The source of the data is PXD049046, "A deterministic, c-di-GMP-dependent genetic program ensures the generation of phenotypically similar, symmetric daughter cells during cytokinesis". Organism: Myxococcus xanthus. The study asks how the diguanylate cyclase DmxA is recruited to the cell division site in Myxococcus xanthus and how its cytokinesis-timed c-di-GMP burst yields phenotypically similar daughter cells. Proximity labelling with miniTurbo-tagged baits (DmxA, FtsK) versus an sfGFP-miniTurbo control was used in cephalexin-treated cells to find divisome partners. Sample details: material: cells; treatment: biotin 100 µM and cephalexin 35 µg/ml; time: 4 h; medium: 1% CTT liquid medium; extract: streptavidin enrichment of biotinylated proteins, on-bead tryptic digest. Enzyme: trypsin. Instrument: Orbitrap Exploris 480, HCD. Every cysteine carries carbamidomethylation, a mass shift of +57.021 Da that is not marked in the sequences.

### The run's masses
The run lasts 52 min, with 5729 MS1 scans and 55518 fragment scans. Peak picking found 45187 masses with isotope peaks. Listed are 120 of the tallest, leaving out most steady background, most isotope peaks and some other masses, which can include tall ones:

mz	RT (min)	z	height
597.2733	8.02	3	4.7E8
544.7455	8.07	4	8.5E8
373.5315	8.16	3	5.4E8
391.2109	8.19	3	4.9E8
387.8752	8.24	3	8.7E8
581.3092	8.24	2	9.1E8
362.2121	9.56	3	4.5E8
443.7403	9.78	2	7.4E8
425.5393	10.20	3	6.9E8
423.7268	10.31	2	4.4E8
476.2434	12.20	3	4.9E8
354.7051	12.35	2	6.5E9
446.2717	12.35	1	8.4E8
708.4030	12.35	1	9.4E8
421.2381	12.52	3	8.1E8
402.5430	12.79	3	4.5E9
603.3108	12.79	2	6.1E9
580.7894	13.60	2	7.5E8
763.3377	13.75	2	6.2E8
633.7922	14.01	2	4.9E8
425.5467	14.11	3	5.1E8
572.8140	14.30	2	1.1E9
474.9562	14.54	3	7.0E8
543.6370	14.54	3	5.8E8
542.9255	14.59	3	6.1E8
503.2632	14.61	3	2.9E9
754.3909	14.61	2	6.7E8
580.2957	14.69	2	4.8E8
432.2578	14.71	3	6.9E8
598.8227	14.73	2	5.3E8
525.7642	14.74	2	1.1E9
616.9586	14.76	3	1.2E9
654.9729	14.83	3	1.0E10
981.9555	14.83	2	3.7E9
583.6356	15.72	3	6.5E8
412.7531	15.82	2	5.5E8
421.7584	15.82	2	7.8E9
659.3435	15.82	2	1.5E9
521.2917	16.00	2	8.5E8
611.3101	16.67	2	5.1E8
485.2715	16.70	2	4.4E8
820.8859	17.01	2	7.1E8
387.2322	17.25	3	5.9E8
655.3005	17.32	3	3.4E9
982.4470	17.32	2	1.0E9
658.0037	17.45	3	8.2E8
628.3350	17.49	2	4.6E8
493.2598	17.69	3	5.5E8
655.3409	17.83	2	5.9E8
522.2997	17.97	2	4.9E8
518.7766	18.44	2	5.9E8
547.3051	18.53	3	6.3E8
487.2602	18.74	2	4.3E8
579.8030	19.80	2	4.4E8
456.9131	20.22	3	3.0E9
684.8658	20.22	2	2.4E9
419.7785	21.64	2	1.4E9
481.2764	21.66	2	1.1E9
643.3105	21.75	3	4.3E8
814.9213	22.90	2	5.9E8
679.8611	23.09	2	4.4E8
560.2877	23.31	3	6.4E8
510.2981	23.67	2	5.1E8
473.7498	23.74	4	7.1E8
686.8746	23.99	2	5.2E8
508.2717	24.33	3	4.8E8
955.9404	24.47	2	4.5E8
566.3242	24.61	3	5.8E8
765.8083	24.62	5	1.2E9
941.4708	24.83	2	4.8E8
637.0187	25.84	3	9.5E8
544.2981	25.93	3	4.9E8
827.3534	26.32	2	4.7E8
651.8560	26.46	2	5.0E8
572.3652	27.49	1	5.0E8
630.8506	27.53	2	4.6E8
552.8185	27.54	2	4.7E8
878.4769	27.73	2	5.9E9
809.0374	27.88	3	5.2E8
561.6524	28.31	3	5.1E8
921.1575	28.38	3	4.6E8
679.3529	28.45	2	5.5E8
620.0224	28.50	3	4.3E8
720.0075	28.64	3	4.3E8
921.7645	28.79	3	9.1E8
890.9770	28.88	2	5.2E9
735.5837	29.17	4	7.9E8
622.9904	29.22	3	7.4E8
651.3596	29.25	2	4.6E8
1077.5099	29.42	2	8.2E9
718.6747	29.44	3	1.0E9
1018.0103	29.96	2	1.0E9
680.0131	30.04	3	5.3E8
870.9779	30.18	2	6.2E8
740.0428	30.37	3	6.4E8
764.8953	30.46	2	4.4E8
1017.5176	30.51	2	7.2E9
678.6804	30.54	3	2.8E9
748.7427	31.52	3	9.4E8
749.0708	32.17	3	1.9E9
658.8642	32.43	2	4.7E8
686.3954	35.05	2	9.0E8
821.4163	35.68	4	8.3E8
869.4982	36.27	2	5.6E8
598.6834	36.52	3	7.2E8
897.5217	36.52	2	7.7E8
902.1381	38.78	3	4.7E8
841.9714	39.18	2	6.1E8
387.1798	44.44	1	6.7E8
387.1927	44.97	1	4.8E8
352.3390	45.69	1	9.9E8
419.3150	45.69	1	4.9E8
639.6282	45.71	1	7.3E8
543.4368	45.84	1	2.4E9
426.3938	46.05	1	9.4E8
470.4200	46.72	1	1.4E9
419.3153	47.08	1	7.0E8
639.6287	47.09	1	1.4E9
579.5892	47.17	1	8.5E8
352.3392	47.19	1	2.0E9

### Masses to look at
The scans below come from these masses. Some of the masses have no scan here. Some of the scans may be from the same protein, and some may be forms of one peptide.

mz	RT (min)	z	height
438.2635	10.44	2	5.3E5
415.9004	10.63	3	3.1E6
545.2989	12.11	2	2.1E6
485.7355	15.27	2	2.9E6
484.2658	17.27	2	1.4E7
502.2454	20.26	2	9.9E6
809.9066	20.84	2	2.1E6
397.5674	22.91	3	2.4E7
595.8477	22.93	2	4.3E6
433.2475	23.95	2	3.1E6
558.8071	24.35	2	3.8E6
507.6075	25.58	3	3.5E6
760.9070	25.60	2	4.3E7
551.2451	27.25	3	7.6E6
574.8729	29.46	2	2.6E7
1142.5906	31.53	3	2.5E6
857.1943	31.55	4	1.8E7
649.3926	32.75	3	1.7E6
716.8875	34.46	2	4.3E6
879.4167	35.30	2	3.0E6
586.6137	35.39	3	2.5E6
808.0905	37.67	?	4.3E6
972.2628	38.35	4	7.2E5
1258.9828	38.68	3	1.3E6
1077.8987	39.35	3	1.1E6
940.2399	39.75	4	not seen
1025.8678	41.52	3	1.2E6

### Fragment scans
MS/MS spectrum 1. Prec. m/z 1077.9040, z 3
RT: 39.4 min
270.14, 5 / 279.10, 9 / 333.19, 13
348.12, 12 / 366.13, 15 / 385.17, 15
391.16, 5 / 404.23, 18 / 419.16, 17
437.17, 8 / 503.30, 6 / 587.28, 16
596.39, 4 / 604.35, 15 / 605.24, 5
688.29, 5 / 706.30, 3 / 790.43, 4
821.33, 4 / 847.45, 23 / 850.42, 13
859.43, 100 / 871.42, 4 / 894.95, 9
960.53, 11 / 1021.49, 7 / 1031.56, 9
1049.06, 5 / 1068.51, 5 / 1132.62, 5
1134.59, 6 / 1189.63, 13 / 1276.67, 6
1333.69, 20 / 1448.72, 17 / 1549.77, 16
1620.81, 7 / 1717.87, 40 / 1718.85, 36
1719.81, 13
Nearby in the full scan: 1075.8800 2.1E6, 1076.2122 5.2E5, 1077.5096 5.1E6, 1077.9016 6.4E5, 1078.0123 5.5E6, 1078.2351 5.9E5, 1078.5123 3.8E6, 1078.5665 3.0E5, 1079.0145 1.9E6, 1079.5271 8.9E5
Suggested sequence: RNIVISGGTGSGK[Biotin]TTTLNIISSFIPEGER with an M+1 precursor
Assignment confidence: 0.40
From: Pilus assembly protein TadA (BHS09_15020, A0AAE6FZH6), if the peptide is right
Annotated peaks: y5 (587.28); y7 +FI (847.45); y9 +SS (1021.49); y10 +I (1134.59); b5 (596.39); b19(2+) (1049.06)

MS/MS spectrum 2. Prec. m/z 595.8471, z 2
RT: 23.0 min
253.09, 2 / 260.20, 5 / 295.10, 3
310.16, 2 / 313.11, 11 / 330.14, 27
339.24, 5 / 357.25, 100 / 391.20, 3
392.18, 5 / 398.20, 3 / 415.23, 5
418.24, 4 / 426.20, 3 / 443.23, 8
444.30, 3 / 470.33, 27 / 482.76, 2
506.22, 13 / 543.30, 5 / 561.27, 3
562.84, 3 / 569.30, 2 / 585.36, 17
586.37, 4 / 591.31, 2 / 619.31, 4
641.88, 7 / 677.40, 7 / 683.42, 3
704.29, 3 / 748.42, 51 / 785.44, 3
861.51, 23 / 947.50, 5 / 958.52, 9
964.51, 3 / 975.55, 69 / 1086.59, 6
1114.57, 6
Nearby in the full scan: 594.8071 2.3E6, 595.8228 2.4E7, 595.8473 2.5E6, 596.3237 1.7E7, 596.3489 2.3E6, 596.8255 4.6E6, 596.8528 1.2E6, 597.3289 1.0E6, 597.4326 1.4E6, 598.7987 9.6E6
Suggested sequence: LIEYLDLRR
Assignment confidence: 0.90
From: Pilus assembly protein TadA (BHS09_15020, A0AAE6FZH6)
Annotated peaks: y3 +LRR (444.30); y6(2+) +YLD (418.24); y7 +E (964.51); y7(2+) (482.76); y7-NH3 (947.50)
Further peaks fit a co-eluting peptide: SQNLYDIPLK (2+), giving y2 (260.20); b3 (330.14); y3 (357.25); b4 (443.23); y4 (470.33); y5 (585.36); y6 (748.42); y7 (861.51); y8 (975.55)

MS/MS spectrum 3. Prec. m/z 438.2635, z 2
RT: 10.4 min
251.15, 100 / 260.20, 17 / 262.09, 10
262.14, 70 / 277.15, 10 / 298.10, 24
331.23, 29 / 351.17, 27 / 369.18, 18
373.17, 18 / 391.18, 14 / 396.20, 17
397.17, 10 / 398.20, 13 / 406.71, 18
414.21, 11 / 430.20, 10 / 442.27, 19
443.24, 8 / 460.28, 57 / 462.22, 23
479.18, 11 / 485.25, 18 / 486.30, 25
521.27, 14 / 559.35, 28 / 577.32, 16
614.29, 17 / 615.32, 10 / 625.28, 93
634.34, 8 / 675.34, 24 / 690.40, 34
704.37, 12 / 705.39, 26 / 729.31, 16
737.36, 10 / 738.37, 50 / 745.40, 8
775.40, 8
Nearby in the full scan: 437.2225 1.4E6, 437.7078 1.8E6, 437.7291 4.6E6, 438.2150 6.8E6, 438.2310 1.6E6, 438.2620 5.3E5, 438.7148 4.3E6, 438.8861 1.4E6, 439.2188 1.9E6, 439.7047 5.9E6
Suggested sequence: GKLTLSEK
Assignment confidence: 0.90
From: Pilus assembly protein TadA (BHS09_15020, A0AAE6FZH6)
Annotated peaks: y5 (577.32); y6 +L (690.40)
Further peaks fit a co-eluting peptide: HIYAEDK (2+), giving b2 (251.15); y2 (262.14); y3 (391.18); b3 (414.21); y4 (462.22); b4 (485.25); b5 (614.29); y5 (625.28); y6 (738.37)

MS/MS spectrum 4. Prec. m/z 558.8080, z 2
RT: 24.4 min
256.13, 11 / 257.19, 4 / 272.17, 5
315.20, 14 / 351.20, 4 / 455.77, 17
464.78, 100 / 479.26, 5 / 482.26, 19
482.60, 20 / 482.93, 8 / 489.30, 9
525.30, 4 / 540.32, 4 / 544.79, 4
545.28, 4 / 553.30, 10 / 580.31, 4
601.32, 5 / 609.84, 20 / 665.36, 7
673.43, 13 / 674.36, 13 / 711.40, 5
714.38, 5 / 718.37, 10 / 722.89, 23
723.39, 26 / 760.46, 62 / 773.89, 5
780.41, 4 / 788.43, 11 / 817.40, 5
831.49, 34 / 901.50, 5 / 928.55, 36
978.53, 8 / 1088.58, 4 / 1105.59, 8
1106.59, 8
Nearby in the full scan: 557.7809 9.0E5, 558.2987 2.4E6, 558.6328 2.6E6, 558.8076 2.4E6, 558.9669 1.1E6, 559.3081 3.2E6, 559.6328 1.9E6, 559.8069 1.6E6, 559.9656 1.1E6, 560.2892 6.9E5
Suggested sequence: GMPASLASALAK
Assignment confidence: 0.90
From: Pilus assembly protein TadA (BHS09_15020, A0AAE6FZH6)
Annotated peaks: y5 (489.30); y7 +LA (673.43); y8 +S (760.46); y9 +A (831.49); y10 +P (928.55); y10(2+) (464.78); y10-H2O(2+) (455.77); internal-PAS (256.13)

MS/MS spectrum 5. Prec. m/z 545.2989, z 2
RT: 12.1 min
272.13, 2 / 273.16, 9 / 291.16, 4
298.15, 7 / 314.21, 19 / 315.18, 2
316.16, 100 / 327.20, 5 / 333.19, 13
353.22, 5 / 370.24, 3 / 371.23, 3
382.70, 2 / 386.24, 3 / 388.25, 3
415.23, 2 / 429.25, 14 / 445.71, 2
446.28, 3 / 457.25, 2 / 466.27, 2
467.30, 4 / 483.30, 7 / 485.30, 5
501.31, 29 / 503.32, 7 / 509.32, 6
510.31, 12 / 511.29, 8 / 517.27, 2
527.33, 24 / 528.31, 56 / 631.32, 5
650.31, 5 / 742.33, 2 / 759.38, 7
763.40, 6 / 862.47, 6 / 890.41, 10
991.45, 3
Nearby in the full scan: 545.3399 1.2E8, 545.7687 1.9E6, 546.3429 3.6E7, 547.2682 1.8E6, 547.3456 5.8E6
Suggested sequence: NIVISGGTGSGK
Assignment confidence: 0.90
From: Pilus assembly protein TadA (BHS09_15020, A0AAE6FZH6)
Annotated peaks: y3 +SGK (291.16); y8 (650.31); y9 +I (763.40); y10 +V (862.47); b3 +NIV (327.20); y3-H2O (273.16)

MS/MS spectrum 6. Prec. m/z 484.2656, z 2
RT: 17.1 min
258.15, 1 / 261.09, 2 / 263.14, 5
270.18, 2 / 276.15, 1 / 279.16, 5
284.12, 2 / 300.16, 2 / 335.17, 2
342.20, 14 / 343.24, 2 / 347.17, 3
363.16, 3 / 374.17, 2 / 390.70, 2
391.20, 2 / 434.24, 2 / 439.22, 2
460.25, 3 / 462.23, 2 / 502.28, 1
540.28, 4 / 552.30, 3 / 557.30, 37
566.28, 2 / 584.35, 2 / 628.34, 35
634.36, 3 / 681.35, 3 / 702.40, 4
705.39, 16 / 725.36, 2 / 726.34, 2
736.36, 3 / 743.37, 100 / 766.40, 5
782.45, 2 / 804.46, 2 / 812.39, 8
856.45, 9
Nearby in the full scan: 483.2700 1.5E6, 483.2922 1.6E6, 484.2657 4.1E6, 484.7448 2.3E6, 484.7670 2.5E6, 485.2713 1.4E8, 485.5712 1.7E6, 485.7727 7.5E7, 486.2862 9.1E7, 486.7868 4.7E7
Suggested sequence: YVASGFVPK
Assignment confidence: 0.90
From: Pilus assembly protein TadA (BHS09_15020, A0AAE6FZH6)
Annotated peaks: y3 +VPK (343.24); y6 +SGF (634.36); y7 +A (705.39); y8 +V (804.46); b2 +YV (263.14)

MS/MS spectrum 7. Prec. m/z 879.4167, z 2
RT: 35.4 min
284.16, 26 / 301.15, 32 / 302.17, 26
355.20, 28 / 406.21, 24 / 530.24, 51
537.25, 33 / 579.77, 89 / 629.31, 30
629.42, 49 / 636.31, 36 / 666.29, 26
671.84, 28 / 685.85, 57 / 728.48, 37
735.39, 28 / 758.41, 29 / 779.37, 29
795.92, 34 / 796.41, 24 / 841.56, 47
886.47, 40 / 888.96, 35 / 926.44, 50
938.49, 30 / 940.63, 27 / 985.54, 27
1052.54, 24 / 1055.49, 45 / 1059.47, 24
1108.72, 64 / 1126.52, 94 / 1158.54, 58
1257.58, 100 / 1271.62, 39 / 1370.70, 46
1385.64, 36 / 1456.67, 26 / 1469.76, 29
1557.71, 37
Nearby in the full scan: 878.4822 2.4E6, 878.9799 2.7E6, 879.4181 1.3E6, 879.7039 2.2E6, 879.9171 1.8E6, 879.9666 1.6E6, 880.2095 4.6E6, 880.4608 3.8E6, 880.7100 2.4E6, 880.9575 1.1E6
Suggested sequence: TVTAQMAEFLEMCVK
Assignment confidence: 0.99
From: Pilus assembly protein TadA (BHS09_15020, A0AAE6FZH6)
Annotated peaks: y3 +CVK (406.21); y4 +M (537.25); y5 +E (666.29); y6 +L (779.37); y7 +F (926.44); y8 +E (1055.49); y9 +A (1126.52); y10 +M (1257.58); y11 +Q (1385.64); y12 +A (1456.67); y13 +T (1557.71); b3 +TVT (302.17); b3-H2O (284.16); b4-H2O (355.20); internal-TAQ (301.15)

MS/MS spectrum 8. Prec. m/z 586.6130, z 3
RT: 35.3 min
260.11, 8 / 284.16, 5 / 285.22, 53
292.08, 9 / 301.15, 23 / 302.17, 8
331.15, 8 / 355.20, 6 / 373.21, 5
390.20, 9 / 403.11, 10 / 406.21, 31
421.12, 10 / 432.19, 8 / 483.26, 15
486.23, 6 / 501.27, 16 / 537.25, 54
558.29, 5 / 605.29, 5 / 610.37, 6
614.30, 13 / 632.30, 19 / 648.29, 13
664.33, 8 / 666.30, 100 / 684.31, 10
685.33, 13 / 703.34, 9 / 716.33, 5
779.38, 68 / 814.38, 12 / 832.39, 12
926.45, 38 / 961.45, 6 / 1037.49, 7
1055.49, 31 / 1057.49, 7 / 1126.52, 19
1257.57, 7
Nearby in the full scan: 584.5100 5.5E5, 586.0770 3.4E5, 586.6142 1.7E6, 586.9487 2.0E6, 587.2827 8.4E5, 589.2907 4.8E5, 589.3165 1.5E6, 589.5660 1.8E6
The same neutral mass as scan 7, in a different charge state and at about the same time. Recurring here: scan 7's y3, y4, y5, y6, y7, y8, y9 and y10.
Suggested sequence: TVTAQMAEFLEMCVK
Assignment confidence: 0.99
From: Pilus assembly protein TadA (BHS09_15020, A0AAE6FZH6)
Annotated peaks: y3 +CVK (406.21); y4 +M (537.25); y5 +E (666.30); y6 +L (779.38); y6(2+) (390.20); y7 +F (926.45); y8 +E (1055.49); y9 +A (1126.52); y10 +M (1257.57); b3 +TVT (302.17); b4 +A (373.21); b5 +Q (501.27); b6 +M (632.30); b7 +A (703.34); b8 +E (832.39); y5-H2O (648.29); y8-H2O (1037.49); y11-H2O(2+) (684.31); b3-H2O (284.16); b4-H2O (355.20); b5-H2O (483.26); b6-H2O (614.30); b7-H2O (685.33); b8-H2O (814.38); b9-H2O (961.45); internal-QM (260.11); internal-MC (292.08); internal-TAQ (301.15); internal-EMC-H2O (403.11); internal-EMC (421.12); internal-TAQM (432.19)

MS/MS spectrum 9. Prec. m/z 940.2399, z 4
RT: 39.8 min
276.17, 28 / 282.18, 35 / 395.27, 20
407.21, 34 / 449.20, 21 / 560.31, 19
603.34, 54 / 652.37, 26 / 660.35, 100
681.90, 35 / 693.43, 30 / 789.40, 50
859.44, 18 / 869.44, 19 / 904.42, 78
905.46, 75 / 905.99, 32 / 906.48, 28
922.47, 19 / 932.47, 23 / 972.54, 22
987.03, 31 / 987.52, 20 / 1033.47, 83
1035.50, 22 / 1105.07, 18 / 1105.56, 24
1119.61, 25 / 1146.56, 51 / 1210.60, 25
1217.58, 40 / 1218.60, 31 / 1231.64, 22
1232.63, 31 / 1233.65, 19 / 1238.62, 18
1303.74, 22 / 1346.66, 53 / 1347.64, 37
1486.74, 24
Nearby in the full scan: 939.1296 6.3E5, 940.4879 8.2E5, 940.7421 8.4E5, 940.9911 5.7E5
Suggested sequence: IAAPQVLKPTDQVYIGDYILNVEALEDEGPVMTR
Assignment confidence: 0.90
From: Pilus assembly protein TadA (BHS09_15020, A0AAE6FZH6)
Annotated peaks: y2 +TR (276.17); y3 +M (407.21); y5 +PV (603.34); y6 +G (660.35); y7 +E (789.40); y8 +D (904.42); y9 +E (1033.47); y10 +L (1146.56); y11 +A (1217.58); b7 (693.43); b18(2+) (987.03)

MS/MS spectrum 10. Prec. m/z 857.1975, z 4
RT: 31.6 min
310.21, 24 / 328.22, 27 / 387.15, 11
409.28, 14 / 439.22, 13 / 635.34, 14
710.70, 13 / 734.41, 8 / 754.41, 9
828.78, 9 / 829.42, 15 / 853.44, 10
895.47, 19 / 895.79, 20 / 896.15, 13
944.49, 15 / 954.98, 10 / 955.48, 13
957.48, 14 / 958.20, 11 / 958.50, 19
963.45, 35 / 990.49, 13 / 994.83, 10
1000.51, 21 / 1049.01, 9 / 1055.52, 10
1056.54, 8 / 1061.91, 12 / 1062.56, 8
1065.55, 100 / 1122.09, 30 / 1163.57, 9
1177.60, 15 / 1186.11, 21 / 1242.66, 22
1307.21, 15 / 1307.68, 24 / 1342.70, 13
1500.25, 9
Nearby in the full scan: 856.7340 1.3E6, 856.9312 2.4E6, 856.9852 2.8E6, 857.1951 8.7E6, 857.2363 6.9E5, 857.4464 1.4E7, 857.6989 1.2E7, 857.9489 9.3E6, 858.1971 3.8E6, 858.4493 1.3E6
Suggested sequence: IITVEDAAELQLPQDHWVQLESRPPNLEGK
Assignment confidence: 0.90
From: Pilus assembly protein TadA (BHS09_15020, A0AAE6FZH6)
Annotated peaks: y7 (754.41); y15(2+) (895.47); y18(2+) +PQD (1065.55); y18(3+) (710.70); y19(2+) +L (1122.09); y20(2+) +Q (1186.11); y21(2+) +L (1242.66); y21(3+) (828.78); y23(2+) +AE (1342.70); y25(3+) +DA (957.48); y26(2+) +E (1500.25); y26(3+) (1000.51); b3 +IIT (328.22); y16-NH3(2+) (944.49); y18-H2O(2+) (1056.54); y20-NH3(2+) (1177.60); b3-H2O (310.21); b4-H2O (409.28)

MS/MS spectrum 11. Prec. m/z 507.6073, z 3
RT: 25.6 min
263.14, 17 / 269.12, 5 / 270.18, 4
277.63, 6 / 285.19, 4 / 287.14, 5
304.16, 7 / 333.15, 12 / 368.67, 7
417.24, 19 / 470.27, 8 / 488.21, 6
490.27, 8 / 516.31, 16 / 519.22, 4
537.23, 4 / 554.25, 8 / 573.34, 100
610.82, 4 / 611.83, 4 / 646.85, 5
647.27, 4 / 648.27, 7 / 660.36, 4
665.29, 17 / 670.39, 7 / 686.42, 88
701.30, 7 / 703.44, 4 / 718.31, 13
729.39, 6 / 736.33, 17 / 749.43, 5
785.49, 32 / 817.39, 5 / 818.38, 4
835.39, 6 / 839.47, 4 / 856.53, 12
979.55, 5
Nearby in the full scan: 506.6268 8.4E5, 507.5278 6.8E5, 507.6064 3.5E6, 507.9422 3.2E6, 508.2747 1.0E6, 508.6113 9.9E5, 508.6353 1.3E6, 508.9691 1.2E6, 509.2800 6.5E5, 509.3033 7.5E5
Suggested sequence: TFSSNQAVLGVIER
Assignment confidence: 0.99
From: Pilus assembly protein TadA (BHS09_15020, A0AAE6FZH6)
Annotated peaks: y2 +ER (304.16); y3 +I (417.24); y4 +V (516.31); y5 +G (573.34); y6 +L (686.42); y7 +V (785.49); y8 +A (856.53); b5 (537.23); b6 +Q (665.29); b7 +A (736.33); b8 +V (835.39); y2-NH3 (287.14); b5-H2O (519.22); b6-H2O (647.27); b7-H2O (718.31); internal-VLG (270.18)

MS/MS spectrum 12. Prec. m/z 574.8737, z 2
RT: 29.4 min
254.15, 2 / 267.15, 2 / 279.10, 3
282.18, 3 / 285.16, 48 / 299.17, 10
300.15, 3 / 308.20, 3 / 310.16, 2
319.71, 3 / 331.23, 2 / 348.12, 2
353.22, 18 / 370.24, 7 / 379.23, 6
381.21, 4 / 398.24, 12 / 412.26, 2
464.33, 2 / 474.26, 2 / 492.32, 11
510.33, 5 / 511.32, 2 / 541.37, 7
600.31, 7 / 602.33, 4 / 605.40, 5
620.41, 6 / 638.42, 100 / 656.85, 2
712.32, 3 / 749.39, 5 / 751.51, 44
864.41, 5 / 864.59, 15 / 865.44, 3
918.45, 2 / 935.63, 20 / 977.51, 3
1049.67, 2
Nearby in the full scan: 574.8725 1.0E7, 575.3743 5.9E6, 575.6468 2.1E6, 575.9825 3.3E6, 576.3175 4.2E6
Suggested sequence: VNAIIPPLALK
Assignment confidence: 0.99
From: Pilus assembly protein TadA (BHS09_15020, A0AAE6FZH6)
Annotated peaks: y3 +ALK (331.23); y5 +PL (541.37); y6 +P (638.42); y6(2+) (319.71); y7 +I (751.51); y8 +I (864.59); y9 +A (935.63); y10 +N (1049.67); b3 +VNA (285.16); b4 +I (398.24); b5 +I (511.32); b3-H2O (267.15); b4-NH3 (381.21); a4 (370.24); internal-PLA (282.18); internal-NAI (299.17); internal-IPP (308.20); internal-PPLA (379.23); internal-NAII (412.26); internal-PPLAL (492.32)

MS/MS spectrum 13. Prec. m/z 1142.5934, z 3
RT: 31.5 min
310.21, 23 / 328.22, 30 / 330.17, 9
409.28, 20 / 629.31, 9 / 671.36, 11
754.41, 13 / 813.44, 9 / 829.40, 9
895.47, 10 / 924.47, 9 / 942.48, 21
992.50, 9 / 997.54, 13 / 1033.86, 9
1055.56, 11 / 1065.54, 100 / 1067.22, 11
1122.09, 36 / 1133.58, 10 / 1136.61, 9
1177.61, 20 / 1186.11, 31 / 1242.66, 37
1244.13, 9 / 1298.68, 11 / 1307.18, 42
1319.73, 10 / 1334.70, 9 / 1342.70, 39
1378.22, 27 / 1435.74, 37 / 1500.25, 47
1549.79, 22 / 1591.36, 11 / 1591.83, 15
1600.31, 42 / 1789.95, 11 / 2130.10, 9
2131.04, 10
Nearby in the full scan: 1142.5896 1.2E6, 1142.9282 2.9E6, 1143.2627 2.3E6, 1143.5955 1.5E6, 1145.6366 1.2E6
Same neutral mass as scan 10, in a different charge state and at about the same time. Recurring here: that scan's y7, y15(2+), y18(2+), y19(2+), y20(2+), y21(2+), y23(2+) and y26(2+).
Suggested sequence: IITVEDAAELQLPQDHWVQLESRPPNLEGK
Assignment confidence: 0.90
From: Pilus assembly protein TadA (BHS09_15020, A0AAE6FZH6)
Annotated peaks: y7 (754.41); y9 +SR (997.54); y15 (1789.95); y15(2+) (895.47); y18 +PQD (2130.10); y18(2+) (1065.54); y19(2+) +L (1122.09); y20(2+) +Q (1186.11); y21(2+) +L (1242.66); y22(2+) +E (1307.18); y23(2+) +A (1342.70); y24(2+) +A (1378.22); y25(2+) +D (1435.74); y26(2+) +E (1500.25); y27(2+) +V (1549.79); y28(2+) +T (1600.31); b3 +IIT (328.22); b6 +VED (671.36); b8 +AA (813.44); b9 +E (942.48); b10 +L (1055.56); y20-NH3(2+) (1177.61); y22-NH3(2+) (1298.68); b3-H2O (310.21); b4-H2O (409.28); b9-H2O (924.47); parent-H2O(3+) (1136.61); internal-TVE (330.17)

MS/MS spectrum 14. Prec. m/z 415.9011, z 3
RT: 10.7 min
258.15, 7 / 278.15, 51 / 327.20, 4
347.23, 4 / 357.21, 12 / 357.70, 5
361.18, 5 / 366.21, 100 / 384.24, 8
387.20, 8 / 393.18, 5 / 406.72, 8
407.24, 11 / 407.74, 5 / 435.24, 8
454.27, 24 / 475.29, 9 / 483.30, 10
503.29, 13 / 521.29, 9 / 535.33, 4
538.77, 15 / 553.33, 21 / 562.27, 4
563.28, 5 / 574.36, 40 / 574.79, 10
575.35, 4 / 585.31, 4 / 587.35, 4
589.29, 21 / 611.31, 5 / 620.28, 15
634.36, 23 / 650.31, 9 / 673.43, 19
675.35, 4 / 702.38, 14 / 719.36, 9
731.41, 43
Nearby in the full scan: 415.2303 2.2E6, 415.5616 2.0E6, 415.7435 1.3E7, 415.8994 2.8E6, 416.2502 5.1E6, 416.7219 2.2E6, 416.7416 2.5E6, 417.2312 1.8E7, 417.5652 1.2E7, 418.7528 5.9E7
Suggested sequence: RNIVISGGTGSGK
Assignment confidence: 0.90
From: Pilus assembly protein TadA (BHS09_15020, A0AAE6FZH6)
Annotated peaks: y7 (563.28); y8 +S (650.31); b3 +RNI (384.24); b4 +V (483.30)
Further peaks fit a co-eluting peptide: VPLKDMK (2+), giving y2 (278.15); y3 (393.18); b5 (553.33); y5 (634.36); y6 (731.41)

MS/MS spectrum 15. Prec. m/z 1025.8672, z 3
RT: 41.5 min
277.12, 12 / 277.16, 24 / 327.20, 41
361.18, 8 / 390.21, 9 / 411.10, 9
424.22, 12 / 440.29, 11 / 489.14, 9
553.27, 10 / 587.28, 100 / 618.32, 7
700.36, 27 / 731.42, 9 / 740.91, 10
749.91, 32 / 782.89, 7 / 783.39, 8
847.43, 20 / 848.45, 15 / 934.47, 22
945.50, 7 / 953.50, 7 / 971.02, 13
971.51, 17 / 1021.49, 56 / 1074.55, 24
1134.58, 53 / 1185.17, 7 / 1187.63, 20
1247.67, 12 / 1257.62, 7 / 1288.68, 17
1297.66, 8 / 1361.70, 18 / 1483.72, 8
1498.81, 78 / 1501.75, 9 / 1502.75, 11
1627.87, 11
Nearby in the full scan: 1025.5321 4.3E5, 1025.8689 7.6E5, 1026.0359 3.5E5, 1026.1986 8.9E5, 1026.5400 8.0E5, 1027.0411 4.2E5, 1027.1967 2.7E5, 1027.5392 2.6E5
Suggested sequence: NIVISGGTGSGK[Biotin]TTTLNIISSFIPEGER with an M+1 precursor
Assignment confidence: 0.40
From: Pilus assembly protein TadA (BHS09_15020, A0AAE6FZH6), if the peptide is right
Annotated peaks: y3 +GER (361.18); y5 +PE (587.28); y6 +I (700.36); y7 +F (847.43); y7(2+) (424.22); y8 +S (934.47); y9 +S (1021.49); y10 +I (1134.58); y11 +I (1247.67); y12 +N (1361.70); b3 +NIV (327.20); b4 +I (440.29); b12 (1297.66); b18(2+) (971.02); b16-H2O(2+) (848.45); b18(2+) 13C (971.51)

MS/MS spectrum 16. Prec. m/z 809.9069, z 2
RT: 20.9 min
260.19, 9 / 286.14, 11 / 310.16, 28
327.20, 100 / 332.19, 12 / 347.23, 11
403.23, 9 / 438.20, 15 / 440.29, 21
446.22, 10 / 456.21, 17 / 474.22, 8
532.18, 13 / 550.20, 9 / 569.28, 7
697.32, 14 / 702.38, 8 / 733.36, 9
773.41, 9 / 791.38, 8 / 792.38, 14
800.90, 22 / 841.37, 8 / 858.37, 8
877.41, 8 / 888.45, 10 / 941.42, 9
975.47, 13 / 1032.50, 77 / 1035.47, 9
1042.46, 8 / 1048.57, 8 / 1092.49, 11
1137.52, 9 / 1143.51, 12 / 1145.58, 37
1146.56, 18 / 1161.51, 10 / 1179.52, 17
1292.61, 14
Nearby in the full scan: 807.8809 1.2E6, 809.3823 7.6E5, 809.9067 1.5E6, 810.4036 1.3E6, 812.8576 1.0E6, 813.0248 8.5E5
Suggested sequence: NIVISGGTGSGK[Biotin]TTT
Assignment confidence: 0.40
From: Pilus assembly protein TadA (BHS09_15020, A0AAE6FZH6), if the peptide is right
Annotated peaks: y5 (733.36); y7 +GS (877.41); y9 +GT (1035.47); y10 +G (1092.49); y11 +S (1179.52); y12 +I (1292.61); b3 +NIV (327.20); b4 +I (440.29); y11-H2O (1161.51); parent-H2O(2+) (800.90)

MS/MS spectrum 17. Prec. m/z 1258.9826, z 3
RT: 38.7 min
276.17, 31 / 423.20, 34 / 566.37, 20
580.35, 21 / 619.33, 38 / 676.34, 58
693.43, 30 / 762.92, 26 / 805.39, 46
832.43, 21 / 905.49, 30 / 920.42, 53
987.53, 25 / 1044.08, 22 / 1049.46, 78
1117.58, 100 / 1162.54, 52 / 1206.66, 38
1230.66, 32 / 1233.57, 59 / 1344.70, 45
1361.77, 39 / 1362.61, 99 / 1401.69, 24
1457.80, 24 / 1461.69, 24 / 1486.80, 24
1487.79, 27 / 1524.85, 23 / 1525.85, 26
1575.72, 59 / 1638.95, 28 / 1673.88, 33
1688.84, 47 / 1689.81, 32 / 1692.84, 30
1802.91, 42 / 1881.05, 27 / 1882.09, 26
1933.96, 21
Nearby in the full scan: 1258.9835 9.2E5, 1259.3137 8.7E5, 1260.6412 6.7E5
Suggested sequence: IAAPQVLKPTDQVYIGDYILNVEALEDEGPVM[Oxidation]TR with an M+1 precursor
Assignment confidence: 0.98
From: Pilus assembly protein TadA (BHS09_15020, A0AAE6FZH6)
Annotated peaks: y2 +TR (276.17); y3 +M[Oxidation] (423.20); y5 +PV (619.33); y6 +G (676.34); y7 +E (805.39); y8 +D (920.42); y9 +E (1049.46); y10 +L (1162.54); y11 +A (1233.57); y12 +E (1362.61); y13 +V (1461.69); y14 +N (1575.72); y15 +L (1688.84); b6 (580.35); b7 +L (693.43); b13 (1361.77); b14 +Y (1524.85); b14(2+) (762.92); b17(2+) +IGD (905.49); b22(2+) (1206.66); internal-PQVLK (566.37); b14 13C (1525.85)

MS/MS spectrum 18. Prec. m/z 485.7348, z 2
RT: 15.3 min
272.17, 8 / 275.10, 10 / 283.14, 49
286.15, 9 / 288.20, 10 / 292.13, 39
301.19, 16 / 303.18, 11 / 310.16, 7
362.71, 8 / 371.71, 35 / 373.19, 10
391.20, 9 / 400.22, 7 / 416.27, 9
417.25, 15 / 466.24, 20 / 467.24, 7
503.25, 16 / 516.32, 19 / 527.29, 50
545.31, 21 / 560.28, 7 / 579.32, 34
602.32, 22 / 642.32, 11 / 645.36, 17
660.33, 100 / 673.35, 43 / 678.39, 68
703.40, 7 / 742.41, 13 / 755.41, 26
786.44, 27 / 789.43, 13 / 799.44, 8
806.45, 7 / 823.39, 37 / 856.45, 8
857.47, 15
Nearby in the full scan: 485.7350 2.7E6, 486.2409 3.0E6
Suggested sequence: FYDELQR
Assignment confidence: 0.99
From: Pilus assembly protein TadA (BHS09_15020, A0AAE6FZH6)
Annotated peaks: y2 +QR (303.18); y4 +EL (545.31); y5 +D (660.33); y6 +Y (823.39); y2-NH3 (286.15); y4-H2O (527.29); y5-H2O (642.32); a2 (283.14)

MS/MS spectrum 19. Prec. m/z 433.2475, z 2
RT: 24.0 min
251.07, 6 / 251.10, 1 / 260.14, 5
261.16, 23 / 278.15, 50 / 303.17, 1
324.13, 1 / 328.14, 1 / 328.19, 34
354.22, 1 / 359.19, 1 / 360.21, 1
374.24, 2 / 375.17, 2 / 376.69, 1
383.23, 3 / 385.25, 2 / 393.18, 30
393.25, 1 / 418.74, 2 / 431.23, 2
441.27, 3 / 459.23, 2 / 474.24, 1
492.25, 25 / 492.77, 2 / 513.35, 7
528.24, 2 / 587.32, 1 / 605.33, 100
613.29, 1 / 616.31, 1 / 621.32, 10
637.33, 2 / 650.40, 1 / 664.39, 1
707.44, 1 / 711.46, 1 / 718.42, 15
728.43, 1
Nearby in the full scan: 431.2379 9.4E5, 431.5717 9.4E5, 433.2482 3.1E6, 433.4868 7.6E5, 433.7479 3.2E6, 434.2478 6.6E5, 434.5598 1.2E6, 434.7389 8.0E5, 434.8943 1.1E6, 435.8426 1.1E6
Suggested sequence: FIIVDMK
Assignment confidence: 0.99
From: Pilus assembly protein TadA (BHS09_15020, A0AAE6FZH6)
Annotated peaks: y2 +MK (278.15); y3 +D (393.18); y4 +V (492.25); y5 +I (605.33); y5(2+) (303.17); y6 +I (718.42); b2 +FI (261.16); b3 +I (374.24); y2-H2O (260.14); y3-H2O (375.17); y4-H2O (474.24); y5-H2O (587.32); internal-IVD (328.19); internal-IIVD (441.27); internal-IVDM (459.23)

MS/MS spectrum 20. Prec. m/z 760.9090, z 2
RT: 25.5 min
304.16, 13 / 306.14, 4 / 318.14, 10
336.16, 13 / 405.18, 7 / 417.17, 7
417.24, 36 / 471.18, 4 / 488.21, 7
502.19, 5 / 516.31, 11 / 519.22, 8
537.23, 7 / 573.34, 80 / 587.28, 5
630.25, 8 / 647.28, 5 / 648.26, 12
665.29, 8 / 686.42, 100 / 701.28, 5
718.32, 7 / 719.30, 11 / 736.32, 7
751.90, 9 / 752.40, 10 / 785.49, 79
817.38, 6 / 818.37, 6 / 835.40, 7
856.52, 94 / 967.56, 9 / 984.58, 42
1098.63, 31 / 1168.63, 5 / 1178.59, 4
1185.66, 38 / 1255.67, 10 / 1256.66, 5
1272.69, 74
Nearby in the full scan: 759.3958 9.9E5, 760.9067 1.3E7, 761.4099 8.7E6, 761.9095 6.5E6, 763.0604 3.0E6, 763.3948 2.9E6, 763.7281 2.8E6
Same neutral mass as scan 11, at another charge and at about the same time. The peaks in common include that scan's b8, y2, y3, y4, y5, y6, y7 and y8.
Suggested sequence: TFSSNQAVLGVIER
Assignment confidence: 0.99
From: Pilus assembly protein TadA (BHS09_15020, A0AAE6FZH6)
Annotated peaks: y2 +ER (304.16); y3 +I (417.24); y4 +V (516.31); y5 +G (573.34); y6 +L (686.42); y7 +V (785.49); y8 +A (856.52); y9 +Q (984.58); y10 +N (1098.63); y11 +S (1185.66); y12 +S (1272.69); b3 +TFS (336.16); b5 +SN (537.23); b6 +Q (665.29); b7 +A (736.32); b8 +V (835.40); y9-NH3 (967.56); y11-NH3 (1168.63); y12-NH3 (1255.67); b3-H2O (318.14); b4-H2O (405.18); b5-H2O (519.22); b6-H2O (647.28); b6-NH3 (648.26); b7-H2O (718.32); b7-NH3 (719.30); b8-H2O (817.38); b8-NH3 (818.37); parent-H2O(2+) (751.90); parent-NH3(2+) (752.40); internal-SSNQ (417.17)

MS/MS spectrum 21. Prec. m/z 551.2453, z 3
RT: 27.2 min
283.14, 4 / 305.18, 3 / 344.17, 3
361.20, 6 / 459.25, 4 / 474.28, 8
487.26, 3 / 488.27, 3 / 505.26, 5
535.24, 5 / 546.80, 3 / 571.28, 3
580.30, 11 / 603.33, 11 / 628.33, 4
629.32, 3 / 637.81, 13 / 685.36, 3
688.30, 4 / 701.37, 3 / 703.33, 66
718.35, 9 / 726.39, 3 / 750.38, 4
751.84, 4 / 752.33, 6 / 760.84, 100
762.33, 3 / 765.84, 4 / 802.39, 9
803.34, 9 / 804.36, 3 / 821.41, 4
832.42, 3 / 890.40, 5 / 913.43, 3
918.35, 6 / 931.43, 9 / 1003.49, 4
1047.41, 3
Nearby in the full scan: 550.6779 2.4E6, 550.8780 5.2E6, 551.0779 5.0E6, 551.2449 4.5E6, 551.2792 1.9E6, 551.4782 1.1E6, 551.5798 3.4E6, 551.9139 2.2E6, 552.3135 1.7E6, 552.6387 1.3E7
Suggested sequence: MDMDRLGDDELWR
Assignment confidence: 0.99
From: Pilus assembly protein TadA (BHS09_15020, A0AAE6FZH6)
Annotated peaks: y2 +WR (361.20); y3 +L (474.28); y4 +E (603.33); y5 +D (718.35); y7 +GD (890.40); y8 +L (1003.49); y9(2+) +R (580.30); y10(2+) +D (637.81); y11(2+) +M (703.33); y12(2+) +D (760.84); b6 (762.33); y2-NH3 (344.17); y12-H2O(2+) (751.84); y12-NH3(2+) (752.33)
Further peaks fit a co-eluting peptide: RTVYTEAMEIFHR (3+), giving y3 (459.25); b6 (750.38); b7 (821.41); y6 (832.42)

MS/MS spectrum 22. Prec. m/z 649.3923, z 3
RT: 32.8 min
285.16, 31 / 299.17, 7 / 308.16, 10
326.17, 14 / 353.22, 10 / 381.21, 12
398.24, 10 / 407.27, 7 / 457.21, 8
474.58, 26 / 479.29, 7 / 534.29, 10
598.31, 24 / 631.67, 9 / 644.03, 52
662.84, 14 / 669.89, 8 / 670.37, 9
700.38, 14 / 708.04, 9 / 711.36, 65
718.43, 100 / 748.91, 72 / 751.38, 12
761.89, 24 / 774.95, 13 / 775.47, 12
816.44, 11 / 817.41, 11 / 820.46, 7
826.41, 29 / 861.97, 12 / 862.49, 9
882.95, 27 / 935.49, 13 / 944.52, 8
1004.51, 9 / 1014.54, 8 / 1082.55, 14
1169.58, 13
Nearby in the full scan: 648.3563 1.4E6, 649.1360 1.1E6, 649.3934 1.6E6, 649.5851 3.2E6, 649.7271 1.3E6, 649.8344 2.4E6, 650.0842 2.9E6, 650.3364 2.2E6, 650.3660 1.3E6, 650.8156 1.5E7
Compared with scan 12, the neutral mass is about 797.42 Da heavier. Shared peaks include scan 12's b3 and b4. Moved by the same mass, divided by the ion's charge: that scan's y6(2+) to 718.43 (y13(2+) here).
Suggested sequence: VNAIIPPLALKGPCITIR
Assignment confidence: 0.90
From: Pilus assembly protein TadA (BHS09_15020, A0AAE6FZH6)
Annotated peaks: y7 (816.44); y8 +K (944.52); y12(2+) (669.89); y13(2+) +P (718.43); b3 +VNA (285.16); b4 +I (398.24); b4-NH3 (381.21); internal-NAI (299.17)

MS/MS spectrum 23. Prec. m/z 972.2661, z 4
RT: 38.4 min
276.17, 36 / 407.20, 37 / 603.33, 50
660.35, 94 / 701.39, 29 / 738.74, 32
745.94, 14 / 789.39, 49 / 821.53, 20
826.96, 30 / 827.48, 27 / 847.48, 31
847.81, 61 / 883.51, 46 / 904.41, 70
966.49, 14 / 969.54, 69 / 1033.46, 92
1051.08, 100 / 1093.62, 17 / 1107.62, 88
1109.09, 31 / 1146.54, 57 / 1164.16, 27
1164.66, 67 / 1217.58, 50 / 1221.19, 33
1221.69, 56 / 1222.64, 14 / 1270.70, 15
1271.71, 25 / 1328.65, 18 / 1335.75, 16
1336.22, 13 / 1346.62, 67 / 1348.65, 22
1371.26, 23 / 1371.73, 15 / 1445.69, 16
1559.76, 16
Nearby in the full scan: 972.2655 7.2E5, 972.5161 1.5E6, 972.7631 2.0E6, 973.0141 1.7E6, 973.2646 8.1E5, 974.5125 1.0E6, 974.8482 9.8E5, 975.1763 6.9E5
Compared with scan 9, the neutral mass is about 128.10 Da heavier. Recurring here: scan 9's y3, y5, y6, y7, y8, y9, y10 and y11. Shifted by that mass, divided by the ion's charge: scan 9's b7 to 821.53 (b8 here), b18(2+) to 1051.08 (b19(2+) here).
Suggested sequence: KIAAPQVLKPTDQVYIGDYILNVEALEDEGPVMTR
Assignment confidence: 0.99
From: Pilus assembly protein TadA (BHS09_15020, A0AAE6FZH6)
Annotated peaks: y2 +TR (276.17); y3 +M (407.20); y5 +PV (603.33); y6 +G (660.35); y7 +E (789.39); y8 +D (904.41); y9 +E (1033.46); y10 +L (1146.54); y11 +A (1217.58); y12 +E (1346.62); y13 +V (1445.69); y14 +N (1559.76); b8 (821.53); b15(2+) (826.96); b16(2+) +I (883.51); b18(2+) +GD (969.54); b19(2+) +Y (1051.08); b20(2+) +I (1107.62); b20(3+) (738.74); b21(2+) +L (1164.16); b22(2+) +N (1221.19); b23(2+) +V (1270.70); b23(3+) (847.48); y17-NH3(2+) (966.49); b23(3+) 13C (847.81); b21(2+) 13C (1164.66); b22(2+) 13C (1221.69)

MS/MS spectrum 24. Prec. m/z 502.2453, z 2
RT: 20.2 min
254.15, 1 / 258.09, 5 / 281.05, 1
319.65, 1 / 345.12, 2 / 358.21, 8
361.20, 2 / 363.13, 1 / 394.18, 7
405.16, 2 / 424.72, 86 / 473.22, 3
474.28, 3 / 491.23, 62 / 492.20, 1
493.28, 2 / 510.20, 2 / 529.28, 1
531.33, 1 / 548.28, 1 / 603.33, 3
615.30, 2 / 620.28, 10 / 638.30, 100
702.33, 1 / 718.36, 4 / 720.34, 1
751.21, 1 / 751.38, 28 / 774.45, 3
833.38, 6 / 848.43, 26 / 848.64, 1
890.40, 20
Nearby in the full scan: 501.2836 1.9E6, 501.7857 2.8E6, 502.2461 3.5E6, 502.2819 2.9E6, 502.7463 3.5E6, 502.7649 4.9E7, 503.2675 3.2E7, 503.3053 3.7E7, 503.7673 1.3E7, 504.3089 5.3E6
Relative to scan 21, the neutral mass is about 648.24 Da lighter. Recurring here: that scan's y2, y3, y4, y5 and y7.
Suggested sequence: LGDDELWR
Assignment confidence: 0.90
From: Pilus assembly protein TadA (BHS09_15020, A0AAE6FZH6)
Annotated peaks: y2 +WR (361.20); y3 +L (474.28); y4 +E (603.33); y5 +D (718.36); y6 +D (833.38); y7 +G (890.40)
Further peaks fit a co-eluting peptide: GVPIFPCSK (2+), giving b3 (254.15); y3 (394.18); y4 (491.23); y5 (638.30); y6 (751.38); y7 (848.43)

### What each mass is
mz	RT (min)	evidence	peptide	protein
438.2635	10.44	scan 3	GKLTLSEK	Pilus assembly protein TadA (A0AAE6FZH6)
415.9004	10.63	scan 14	RNIVISGGTGSGK	Pilus assembly protein TadA (A0AAE6FZH6)
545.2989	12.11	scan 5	NIVISGGTGSGK	Pilus assembly protein TadA (A0AAE6FZH6)
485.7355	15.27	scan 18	FYDELQR	Pilus assembly protein TadA (A0AAE6FZH6)
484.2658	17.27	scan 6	YVASGFVPK	Pilus assembly protein TadA (A0AAE6FZH6)
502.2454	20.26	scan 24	LGDDELWR	Pilus assembly protein TadA (A0AAE6FZH6)
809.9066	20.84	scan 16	NIVISGGTGSGK[Biotin]TTT (only a guess)	Pilus assembly protein TadA (A0AAE6FZH6), if the peptide is right
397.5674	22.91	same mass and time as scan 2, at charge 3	LIEYLDLRR	Pilus assembly protein TadA (A0AAE6FZH6)
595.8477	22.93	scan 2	LIEYLDLRR	Pilus assembly protein TadA (A0AAE6FZH6)
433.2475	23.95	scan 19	FIIVDMK	Pilus assembly protein TadA (A0AAE6FZH6)
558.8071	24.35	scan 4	GMPASLASALAK	Pilus assembly protein TadA (A0AAE6FZH6)
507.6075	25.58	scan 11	TFSSNQAVLGVIER	Pilus assembly protein TadA (A0AAE6FZH6)
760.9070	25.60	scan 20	TFSSNQAVLGVIER	Pilus assembly protein TadA (A0AAE6FZH6)
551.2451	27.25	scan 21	MDMDRLGDDELWR	Pilus assembly protein TadA (A0AAE6FZH6)
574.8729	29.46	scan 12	VNAIIPPLALK	Pilus assembly protein TadA (A0AAE6FZH6)
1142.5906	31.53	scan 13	IITVEDAAELQLPQDHWVQLESRPPNLEGK	Pilus assembly protein TadA (A0AAE6FZH6)
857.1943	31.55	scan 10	IITVEDAAELQLPQDHWVQLESRPPNLEGK	Pilus assembly protein TadA (A0AAE6FZH6)
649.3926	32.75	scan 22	VNAIIPPLALKGPCITIR	Pilus assembly protein TadA (A0AAE6FZH6)
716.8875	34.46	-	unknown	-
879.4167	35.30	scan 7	TVTAQMAEFLEMCVK	Pilus assembly protein TadA (A0AAE6FZH6)
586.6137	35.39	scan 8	TVTAQMAEFLEMCVK	Pilus assembly protein TadA (A0AAE6FZH6)
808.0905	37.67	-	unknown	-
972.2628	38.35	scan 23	KIAAPQVLKPTDQVYIGDYILNVEALEDEGPVMTR	Pilus assembly protein TadA (A0AAE6FZH6)
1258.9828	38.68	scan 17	IAAPQVLKPTDQVYIGDYILNVEALEDEGPVM[Oxidation]TR with an M+1 precursor	Pilus assembly protein TadA (A0AAE6FZH6)
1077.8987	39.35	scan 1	RNIVISGGTGSGK[Biotin]TTTLNIISSFIPEGER with an M+1 precursor (only a guess)	Pilus assembly protein TadA (A0AAE6FZH6), if the peptide is right
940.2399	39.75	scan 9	IAAPQVLKPTDQVYIGDYILNVEALEDEGPVMTR	Pilus assembly protein TadA (A0AAE6FZH6)
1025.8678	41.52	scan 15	NIVISGGTGSGK[Biotin]TTTLNIISSFIPEGER with an M+1 precursor (only a guess)	Pilus assembly protein TadA (A0AAE6FZH6), if the peptide is right

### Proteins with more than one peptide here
- Scans 2, 3, 4, 5, 6, 7, 8, 9, 10, 11, 12, 13, 14, 17, 18, 19, 20, 21, 22, 23 and 24: 17 peptides of Pilus assembly protein TadA (BHS09_15020, A0AAE6FZH6). These scans cover residues 54-60, 71-105, 152-163, 186-207, 275-296, 322-339, 356-370, 373-385, 402-431 and 568-583 of its 596 residues. Scans 1, 15 and 16 may belong here too.